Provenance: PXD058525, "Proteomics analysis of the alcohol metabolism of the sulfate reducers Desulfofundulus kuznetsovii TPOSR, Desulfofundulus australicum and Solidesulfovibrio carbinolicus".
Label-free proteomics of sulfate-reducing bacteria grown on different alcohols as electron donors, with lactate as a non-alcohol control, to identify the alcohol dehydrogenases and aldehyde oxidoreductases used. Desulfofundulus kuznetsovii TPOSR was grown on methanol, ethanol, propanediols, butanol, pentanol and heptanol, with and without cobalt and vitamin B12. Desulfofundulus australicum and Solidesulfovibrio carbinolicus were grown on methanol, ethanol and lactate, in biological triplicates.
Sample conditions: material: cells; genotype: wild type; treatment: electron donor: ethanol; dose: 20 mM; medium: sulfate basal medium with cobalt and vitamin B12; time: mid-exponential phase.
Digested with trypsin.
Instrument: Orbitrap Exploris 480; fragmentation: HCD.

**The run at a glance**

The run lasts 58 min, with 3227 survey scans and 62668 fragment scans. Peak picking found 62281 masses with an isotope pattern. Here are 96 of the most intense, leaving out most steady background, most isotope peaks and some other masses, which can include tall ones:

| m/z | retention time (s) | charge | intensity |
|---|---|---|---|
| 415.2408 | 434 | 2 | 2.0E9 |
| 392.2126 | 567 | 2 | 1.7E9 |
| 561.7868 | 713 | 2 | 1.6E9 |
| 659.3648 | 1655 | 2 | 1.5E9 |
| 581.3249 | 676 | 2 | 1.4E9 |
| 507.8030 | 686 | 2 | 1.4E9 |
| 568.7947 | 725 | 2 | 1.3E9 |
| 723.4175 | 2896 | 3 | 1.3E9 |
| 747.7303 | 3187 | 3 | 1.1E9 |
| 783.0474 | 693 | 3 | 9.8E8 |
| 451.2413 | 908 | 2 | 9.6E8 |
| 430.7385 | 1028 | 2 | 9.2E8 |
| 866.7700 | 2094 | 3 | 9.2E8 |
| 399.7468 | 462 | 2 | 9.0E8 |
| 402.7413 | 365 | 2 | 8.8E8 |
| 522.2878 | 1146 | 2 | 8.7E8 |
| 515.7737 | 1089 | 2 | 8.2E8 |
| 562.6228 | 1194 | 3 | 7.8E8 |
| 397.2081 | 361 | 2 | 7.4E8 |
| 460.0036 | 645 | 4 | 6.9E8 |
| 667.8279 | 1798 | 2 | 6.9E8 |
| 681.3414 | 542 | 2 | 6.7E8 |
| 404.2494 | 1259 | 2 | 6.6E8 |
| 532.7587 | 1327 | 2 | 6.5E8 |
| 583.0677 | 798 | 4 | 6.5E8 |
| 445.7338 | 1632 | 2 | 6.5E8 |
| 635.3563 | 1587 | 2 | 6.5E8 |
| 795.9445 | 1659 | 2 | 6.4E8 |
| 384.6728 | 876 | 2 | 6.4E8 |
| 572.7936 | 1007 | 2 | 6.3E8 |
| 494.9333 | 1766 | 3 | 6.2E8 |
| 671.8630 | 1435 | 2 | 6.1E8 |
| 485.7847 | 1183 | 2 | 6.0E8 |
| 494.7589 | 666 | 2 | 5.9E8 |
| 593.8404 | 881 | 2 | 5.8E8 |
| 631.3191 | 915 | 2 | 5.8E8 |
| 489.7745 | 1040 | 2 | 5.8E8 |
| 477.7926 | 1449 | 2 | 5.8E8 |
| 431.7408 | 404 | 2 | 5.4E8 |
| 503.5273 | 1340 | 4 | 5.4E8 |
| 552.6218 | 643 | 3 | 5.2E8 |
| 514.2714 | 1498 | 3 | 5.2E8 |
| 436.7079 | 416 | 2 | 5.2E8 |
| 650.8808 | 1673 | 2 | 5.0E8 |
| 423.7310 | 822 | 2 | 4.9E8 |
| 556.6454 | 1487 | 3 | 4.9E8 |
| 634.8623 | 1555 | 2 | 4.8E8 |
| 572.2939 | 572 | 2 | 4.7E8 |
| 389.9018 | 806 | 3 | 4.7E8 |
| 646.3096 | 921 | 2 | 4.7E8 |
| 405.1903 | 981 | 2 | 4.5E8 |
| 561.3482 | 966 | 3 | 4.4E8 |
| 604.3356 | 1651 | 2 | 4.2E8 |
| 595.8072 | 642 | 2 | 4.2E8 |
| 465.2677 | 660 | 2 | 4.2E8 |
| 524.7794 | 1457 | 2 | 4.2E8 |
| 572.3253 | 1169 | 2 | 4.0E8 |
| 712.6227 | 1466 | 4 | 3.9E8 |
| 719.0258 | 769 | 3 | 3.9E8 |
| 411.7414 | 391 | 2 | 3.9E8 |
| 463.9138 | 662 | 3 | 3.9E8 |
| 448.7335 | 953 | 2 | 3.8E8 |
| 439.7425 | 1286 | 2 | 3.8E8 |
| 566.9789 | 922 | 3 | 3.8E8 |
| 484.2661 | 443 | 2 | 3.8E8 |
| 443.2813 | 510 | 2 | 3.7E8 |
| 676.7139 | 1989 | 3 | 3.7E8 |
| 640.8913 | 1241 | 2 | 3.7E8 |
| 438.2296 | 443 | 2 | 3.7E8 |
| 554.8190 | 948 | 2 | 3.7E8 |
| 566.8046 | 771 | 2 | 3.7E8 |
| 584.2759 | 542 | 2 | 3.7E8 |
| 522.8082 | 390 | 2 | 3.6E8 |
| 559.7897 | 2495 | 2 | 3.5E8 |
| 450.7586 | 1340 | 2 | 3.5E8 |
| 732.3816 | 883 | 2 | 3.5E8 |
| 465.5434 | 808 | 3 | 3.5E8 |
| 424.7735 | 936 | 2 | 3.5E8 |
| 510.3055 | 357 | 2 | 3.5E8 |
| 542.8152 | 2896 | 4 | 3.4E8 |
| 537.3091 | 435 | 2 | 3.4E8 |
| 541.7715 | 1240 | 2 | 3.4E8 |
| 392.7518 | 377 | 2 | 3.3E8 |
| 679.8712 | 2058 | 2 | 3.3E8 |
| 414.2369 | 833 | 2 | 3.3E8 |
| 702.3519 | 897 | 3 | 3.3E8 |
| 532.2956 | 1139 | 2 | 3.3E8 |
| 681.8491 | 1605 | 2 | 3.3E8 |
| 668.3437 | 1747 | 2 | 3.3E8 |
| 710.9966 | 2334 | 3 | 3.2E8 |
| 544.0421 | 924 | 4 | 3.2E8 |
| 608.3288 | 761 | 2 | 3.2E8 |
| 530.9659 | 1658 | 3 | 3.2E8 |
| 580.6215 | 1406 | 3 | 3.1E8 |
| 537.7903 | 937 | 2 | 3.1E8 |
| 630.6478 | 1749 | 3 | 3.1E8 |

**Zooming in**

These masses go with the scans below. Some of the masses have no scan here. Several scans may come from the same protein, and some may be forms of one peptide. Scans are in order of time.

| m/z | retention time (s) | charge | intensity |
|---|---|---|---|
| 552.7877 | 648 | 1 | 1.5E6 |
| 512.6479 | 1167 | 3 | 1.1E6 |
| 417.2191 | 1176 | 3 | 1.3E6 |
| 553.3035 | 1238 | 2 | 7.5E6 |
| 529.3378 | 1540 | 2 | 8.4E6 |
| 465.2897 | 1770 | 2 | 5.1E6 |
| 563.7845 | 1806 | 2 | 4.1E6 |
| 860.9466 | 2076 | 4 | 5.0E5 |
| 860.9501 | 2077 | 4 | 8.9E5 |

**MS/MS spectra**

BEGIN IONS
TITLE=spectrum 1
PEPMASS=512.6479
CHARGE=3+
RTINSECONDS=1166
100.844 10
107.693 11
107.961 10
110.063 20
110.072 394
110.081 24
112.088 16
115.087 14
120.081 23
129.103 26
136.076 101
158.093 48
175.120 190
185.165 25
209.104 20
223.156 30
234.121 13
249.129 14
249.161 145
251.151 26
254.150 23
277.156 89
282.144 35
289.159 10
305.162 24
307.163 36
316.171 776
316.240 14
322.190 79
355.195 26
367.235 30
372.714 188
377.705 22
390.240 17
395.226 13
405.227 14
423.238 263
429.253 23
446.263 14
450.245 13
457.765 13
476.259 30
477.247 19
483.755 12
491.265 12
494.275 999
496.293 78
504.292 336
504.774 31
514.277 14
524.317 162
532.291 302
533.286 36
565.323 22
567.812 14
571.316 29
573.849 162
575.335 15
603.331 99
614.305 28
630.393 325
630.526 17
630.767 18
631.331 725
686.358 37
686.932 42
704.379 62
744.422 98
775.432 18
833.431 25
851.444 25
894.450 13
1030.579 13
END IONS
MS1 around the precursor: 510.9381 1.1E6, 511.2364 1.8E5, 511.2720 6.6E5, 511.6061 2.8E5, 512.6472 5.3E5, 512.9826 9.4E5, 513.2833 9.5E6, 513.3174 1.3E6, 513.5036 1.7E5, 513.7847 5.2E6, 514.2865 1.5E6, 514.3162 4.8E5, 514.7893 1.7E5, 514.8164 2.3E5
Top candidate: YIIVGVVARPHGVR
Estimated confidence: confident
Close rivals: nothing close
Identified fragments:
110.07	imm(H)
630.39	y12^2
175.12	y1
573.85	y11^2
524.32	y10^2
249.16	a2
136.08	imm(Y)
277.16	b2
158.09	y1-NH3
686.93	y13^2
565.32	y5
775.43	y7-NH3
390.24	b3
112.09	imm(R-NH3)
446.26	y8^2

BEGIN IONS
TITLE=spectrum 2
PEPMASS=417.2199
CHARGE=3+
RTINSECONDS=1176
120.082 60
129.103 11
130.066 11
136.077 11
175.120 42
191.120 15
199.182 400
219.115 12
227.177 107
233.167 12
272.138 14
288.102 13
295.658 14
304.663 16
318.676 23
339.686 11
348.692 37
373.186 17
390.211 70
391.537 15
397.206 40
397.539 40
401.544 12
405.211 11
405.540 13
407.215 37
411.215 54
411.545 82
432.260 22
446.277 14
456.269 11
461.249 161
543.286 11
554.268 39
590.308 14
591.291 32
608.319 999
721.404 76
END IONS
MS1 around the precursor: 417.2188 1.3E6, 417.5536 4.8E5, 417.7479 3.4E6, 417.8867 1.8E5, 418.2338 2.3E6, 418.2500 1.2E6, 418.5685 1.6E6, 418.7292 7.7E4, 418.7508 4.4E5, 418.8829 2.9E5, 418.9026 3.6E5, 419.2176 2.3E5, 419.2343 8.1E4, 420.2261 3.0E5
Top candidate: AGREEVNYRR
Estimated confidence: tentative
Close rivals: nothing close
Identified fragments:
608.32	y4
411.55	prec-NH3^3
411.22	prec-H2O^3
175.12	y1
591.29	y4-NH3
304.66	y4^2
136.08	imm(Y)

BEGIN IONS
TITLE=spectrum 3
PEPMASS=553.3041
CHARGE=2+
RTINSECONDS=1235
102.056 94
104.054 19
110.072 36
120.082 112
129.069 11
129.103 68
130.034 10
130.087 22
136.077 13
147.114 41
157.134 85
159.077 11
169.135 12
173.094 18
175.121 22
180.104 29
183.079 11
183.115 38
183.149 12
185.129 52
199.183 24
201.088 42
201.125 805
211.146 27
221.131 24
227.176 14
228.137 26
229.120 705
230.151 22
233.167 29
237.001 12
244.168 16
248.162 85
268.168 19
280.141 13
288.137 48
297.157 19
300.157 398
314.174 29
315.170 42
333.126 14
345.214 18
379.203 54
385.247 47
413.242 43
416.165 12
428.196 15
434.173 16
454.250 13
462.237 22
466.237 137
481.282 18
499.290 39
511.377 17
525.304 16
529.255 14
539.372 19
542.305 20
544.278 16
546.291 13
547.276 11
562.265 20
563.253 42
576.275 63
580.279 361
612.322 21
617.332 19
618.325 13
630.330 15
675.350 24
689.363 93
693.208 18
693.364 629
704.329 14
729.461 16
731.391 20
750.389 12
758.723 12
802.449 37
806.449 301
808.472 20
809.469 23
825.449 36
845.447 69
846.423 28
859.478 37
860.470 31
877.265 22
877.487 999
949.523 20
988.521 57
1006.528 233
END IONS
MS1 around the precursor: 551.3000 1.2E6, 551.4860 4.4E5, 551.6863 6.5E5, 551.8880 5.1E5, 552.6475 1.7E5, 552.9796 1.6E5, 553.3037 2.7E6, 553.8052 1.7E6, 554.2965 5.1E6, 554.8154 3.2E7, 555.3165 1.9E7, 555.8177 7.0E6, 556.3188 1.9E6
Top candidate: VEAIINSMTK
Estimated confidence: confident
Close rivals: nothing close
Identified fragments:
877.49	y8
201.13	a2
229.12	b2
693.36	y6
300.16	b3
580.28	y5
806.45	y7
1006.53	y9
466.24	y4
102.06	imm(E)
157.13	internal-AI-CO
248.16	y2
129.10	y1-H2O
988.52	y9-H2O
379.20	y3
185.13	internal-AI
385.25	a4
413.24	b4
201.09	internal-EA
315.17	internal-INS
563.25	y5-NH3
147.11	y1
859.48	y8-H2O
314.17	internal-EAI
228.14	internal-IN
199.18	internal-II-CO
675.35	y6-H2O
230.15	y2-H2O
130.09	y1-NH3
562.27	y5-H2O
104.05	imm(M)
297.16	internal-INS-H2O
173.09	internal-EA-CO
434.17	internal-NSMT
227.18	internal-II
333.13	internal-NSM
183.08	internal-EA-H2O
Likely co-fragmented peptide: GTFIINGTER [z=2] - b2 159.08, y1 175.12, y4 462.24, y5 576.28, y6 689.36, y7 802.45

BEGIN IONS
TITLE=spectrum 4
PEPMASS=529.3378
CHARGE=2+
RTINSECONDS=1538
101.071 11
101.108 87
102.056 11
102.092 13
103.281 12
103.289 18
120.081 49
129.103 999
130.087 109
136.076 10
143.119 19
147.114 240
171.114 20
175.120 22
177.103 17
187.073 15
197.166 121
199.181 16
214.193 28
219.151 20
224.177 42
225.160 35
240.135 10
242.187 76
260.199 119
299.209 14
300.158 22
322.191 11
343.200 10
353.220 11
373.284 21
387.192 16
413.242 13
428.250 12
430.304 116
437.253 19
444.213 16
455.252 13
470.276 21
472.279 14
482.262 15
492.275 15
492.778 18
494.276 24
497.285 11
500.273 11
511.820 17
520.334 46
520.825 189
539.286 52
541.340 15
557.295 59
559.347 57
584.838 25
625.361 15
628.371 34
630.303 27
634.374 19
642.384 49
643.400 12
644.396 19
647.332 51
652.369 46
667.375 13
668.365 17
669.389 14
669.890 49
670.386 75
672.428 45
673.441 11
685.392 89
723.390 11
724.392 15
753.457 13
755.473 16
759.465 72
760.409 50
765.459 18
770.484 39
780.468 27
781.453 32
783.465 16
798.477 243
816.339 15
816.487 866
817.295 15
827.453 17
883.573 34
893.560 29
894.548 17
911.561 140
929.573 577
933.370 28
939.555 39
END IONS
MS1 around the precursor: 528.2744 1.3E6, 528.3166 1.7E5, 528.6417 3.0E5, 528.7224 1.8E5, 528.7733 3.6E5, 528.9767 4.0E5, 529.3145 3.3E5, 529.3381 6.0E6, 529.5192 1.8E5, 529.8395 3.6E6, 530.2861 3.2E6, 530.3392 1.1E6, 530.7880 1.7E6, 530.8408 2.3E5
Top candidate: KLGSLEGLLK
Estimated confidence: confident
Close rivals: nothing close
Identified fragments:
129.10	y1-H2O
816.49	y8
929.57	y9
798.48	b8
147.11	y1
520.83	prec-NH3^2
911.56	b9
260.20	y2
430.30	y4
130.09	y1-NH3
685.39	b7
101.11	a1
242.19	b2
759.47	y7
559.35	y5
520.33	prec-H2O^2
672.43	y6
224.18	b2-H2O
770.48	a8
225.16	b2-NH3
628.37	b6
883.57	a9
781.45	b8-NH3
214.19	a2
780.47	b8-H2O
300.16	internal-LEG
373.28	y3
171.11	internal-LG
143.12	internal-LG-CO
668.37	b7-NH3
387.19	internal-GSLE
541.34	y5-H2O
187.07	internal-EG
299.21	b3
413.24	internal-LEGL
667.38	b7-H2O
102.06	imm(E)
343.20	b7^2

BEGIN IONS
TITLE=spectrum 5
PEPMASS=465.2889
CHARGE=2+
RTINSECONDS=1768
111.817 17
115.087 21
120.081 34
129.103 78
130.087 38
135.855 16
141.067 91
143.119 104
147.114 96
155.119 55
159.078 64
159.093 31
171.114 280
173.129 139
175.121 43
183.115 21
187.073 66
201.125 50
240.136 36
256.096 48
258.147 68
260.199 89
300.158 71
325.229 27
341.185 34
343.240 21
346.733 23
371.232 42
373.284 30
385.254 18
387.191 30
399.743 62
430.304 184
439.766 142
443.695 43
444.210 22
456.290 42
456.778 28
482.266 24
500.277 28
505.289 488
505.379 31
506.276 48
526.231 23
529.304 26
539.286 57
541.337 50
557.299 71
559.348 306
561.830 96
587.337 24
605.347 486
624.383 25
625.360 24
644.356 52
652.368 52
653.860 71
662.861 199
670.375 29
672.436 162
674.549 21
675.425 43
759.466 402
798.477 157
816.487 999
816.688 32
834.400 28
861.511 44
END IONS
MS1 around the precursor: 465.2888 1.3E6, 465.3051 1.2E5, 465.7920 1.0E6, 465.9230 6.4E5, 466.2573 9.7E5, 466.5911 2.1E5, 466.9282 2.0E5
Relative to scan 4, this peptide measures about 128.10 Da lighter. Recurring here: scan 4's y1, y2, y3, y4, y5, y6, y7 and y8. Shifted by that mass: that scan's b3 to 171.11 (b2 here), b6 to 500.28 (b5 here), b7 to 557.30 (b6 here), b8 to 670.38 (b7 here).
Top candidate: LGSLEGLLK
Estimated confidence: confident
Close rivals: nothing close
Identified fragments:
816.49	y8
759.47	y7
559.35	y5
171.11	b2
430.30	y4
672.44	y6
798.48	y8-H2O
173.13	internal-SL-CO
143.12	a2
147.11	y1
260.20	y2
129.10	y1-H2O
557.30	b6
300.16	internal-LEG
258.15	b3
187.07	internal-EG
159.08	internal-EG-CO
399.74	y8-H2O^2
539.29	b6-H2O
652.37	b7-H2O
201.13	internal-SL
541.34	y5-H2O
456.29	prec-H2O^2
371.23	b4
130.09	y1-NH3
240.14	b3-H2O
387.19	internal-GSLE
373.28	y3
670.38	b7
456.78	prec-NH3^2
500.28	b5
529.30	a6
482.27	b5-H2O
183.12	internal-SL-H2O

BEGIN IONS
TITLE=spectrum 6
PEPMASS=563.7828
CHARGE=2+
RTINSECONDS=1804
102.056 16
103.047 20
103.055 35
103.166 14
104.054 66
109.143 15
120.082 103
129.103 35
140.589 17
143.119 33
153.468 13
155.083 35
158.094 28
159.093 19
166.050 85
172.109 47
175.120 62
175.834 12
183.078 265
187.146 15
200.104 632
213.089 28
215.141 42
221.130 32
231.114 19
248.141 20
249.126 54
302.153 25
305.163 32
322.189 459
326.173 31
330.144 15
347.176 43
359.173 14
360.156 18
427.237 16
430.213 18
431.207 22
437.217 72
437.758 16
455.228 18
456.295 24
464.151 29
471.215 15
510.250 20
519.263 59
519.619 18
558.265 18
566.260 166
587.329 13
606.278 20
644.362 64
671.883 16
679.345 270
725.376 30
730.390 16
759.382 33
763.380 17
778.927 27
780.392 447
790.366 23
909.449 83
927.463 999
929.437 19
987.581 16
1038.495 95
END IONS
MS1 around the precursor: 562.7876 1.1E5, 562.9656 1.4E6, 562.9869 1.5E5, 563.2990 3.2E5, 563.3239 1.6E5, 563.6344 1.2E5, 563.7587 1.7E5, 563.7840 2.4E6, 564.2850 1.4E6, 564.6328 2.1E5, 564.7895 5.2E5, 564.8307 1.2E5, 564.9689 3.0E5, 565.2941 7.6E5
Top candidate: AQFTLEDFR
Estimated confidence: confident
Close rivals: nothing close
Identified fragments:
927.46	y7
200.10	b2
322.19	y2
780.39	y6
679.35	y5
183.08	b2-NH3
566.26	y4
120.08	imm(F)
1038.50	y8-NH3
909.45	y7-H2O
437.22	y3
175.12	y1
519.26	y8-H2O^2
249.13	internal-FT
172.11	a2
347.18	b3
215.14	internal-TL
221.13	internal-FT-CO
305.16	y2-NH3
158.09	y1-NH3
231.11	internal-FT-H2O
455.23	y7-H2O^2
430.21	b4-H2O
102.06	imm(E)
187.15	internal-TL-CO
330.14	b3-NH3

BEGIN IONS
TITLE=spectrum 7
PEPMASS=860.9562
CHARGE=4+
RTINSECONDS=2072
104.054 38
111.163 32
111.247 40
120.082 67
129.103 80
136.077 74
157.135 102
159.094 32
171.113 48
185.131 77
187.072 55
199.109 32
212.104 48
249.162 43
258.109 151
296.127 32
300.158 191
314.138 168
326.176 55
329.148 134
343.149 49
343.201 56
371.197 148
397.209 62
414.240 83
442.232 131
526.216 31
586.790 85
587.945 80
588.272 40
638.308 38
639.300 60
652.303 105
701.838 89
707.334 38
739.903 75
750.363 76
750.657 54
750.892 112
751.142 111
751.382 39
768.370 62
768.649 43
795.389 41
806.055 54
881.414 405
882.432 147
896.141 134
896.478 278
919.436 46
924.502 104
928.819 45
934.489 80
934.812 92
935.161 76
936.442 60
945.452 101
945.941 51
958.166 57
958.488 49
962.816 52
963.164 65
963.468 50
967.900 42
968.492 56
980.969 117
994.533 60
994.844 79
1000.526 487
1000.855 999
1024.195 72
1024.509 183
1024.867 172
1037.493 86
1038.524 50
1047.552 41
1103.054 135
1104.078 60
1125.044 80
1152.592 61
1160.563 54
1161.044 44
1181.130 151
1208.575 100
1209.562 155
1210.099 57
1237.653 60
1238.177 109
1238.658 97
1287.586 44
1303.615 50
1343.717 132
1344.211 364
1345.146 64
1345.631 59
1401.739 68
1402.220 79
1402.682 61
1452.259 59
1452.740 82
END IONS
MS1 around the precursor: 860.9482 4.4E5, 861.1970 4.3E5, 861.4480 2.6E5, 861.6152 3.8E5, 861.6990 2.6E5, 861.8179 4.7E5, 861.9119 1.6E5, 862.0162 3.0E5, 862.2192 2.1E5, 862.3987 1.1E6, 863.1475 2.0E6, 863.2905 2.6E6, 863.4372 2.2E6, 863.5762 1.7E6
Top candidate: LADAAPTDPDLGVIEDVRDHGGPEIWVIRDAK
Estimated confidence: fairly confident
Close rivals: nothing close
Identified fragments:
1000.86	y27^3+i
1000.53	y27^3
1344.21	y24^2+i
896.48	y24^3+i
300.16	b3
314.14	internal-PTD
258.11	internal-ADA
1181.13	y21^2
371.20	b4
896.14	y24^3
329.15	internal-ADAA
1343.72	y24^2
442.23	b5
924.50	y16^2
157.14	a2
414.24	a5
129.10	y1-H2O
934.49	y25^3
185.13	b2
1024.20	y28^3
397.21	internal-GPEI
1152.59	y20^2
639.30	internal-PTDPDL
1237.65	y22^2
343.20	a4
326.18	internal-PDL
212.10	internal-GGP
296.13	internal-PTD-H2O
159.09	imm(W)
526.22	internal-PTDPD

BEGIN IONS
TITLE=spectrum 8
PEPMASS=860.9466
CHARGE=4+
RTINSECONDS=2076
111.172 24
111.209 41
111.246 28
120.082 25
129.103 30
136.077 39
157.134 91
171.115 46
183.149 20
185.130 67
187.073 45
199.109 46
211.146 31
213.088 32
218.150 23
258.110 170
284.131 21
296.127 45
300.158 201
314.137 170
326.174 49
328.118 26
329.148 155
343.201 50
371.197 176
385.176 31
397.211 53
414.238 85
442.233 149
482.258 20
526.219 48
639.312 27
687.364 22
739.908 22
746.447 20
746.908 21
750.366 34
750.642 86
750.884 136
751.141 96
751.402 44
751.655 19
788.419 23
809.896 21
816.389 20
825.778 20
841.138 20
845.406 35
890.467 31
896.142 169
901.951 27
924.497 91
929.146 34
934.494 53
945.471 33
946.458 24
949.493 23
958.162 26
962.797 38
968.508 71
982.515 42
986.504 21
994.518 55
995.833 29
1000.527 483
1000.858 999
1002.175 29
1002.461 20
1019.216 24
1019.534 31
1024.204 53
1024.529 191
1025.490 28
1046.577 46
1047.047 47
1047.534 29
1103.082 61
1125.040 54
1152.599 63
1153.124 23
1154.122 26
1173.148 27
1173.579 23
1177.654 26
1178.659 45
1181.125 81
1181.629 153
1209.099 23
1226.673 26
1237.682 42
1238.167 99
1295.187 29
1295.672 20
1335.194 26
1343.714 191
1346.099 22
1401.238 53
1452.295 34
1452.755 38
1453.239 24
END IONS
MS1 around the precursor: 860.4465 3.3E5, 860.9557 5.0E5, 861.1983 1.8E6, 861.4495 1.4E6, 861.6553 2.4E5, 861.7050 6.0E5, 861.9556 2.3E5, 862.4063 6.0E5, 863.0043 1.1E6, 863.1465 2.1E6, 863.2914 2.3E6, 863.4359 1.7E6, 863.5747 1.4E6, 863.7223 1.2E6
Same precursor as scan 7 and at about the same time. Recurring here: scan 7's y16^2, y20^2, y21^2, y24^2, y24^3, y25^3, y27^3 and y28^3.
Top candidate: LADAAPTDPDLGVIEDVRDHGGPEIWVIRDAK
Estimated confidence: fairly confident
Close rivals: nothing close
Identified fragments:
1000.86	y27^3+i
1000.53	y27^3
300.16	b3
1343.71	y24^2
371.20	b4
258.11	internal-ADA
314.14	internal-PTD
896.14	y24^3
329.15	internal-ADAA
1181.63	y21^2+i
442.23	b5
157.13	a2
924.50	y16^2
414.24	a5
1181.13	y21^2
185.13	b2
1152.60	y20^2
1103.08	y19^2
934.49	y25^3
1024.20	y28^3
1401.24	y25^2
397.21	internal-GPEI
343.20	a4
326.17	internal-PDL
526.22	internal-PTDPD
296.13	internal-PTD-H2O
1237.68	y22^2
385.18	internal-APTD
129.10	y1-H2O
1295.19	y23^2
1335.19	y24-NH3^2
328.12	internal-DPD
1226.67	y10
788.42	y14-NH3^2
218.15	y2

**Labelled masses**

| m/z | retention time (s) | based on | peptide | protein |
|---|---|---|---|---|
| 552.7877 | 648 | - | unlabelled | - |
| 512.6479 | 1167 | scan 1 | YIIVGVVARPHGVR | rimM |
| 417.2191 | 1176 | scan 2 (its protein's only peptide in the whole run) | AGREEVNYRR (only a guess) | Maltooligosyl trehalose synthase (A0A1M4TKD4), if the peptide is right (rests on one peptide) |
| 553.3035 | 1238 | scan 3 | VEAIINSMTK | ffh |
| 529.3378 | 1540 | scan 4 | KLGSLEGLLK | ffh |
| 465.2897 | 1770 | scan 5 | LGSLEGLLK | ffh |
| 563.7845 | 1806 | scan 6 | AQFTLEDFR | ffh |
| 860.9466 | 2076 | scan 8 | LADAAPTDPDLGVIEDVRDHGGPEIWVIRDAK | rimM |
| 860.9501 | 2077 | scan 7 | LADAAPTDPDLGVIEDVRDHGGPEIWVIRDAK | rimM |

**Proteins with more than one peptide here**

- Scans 1, 7 and 8: 2 peptides of Ribosome maturation factor RimM (rimM, A0A4V0YQK0, Solidesulfovibrio carbinolicus). These scans cover residues 6-19 and 114-145 of its 184 residues.
- Scans 3, 4, 5 and 6: 4 peptides of Signal recognition particle protein (ffh, A0A4P6HYX9, Solidesulfovibrio carbinolicus). These scans cover residues 325-333, 341-350 and 375-384 of its 508 residues.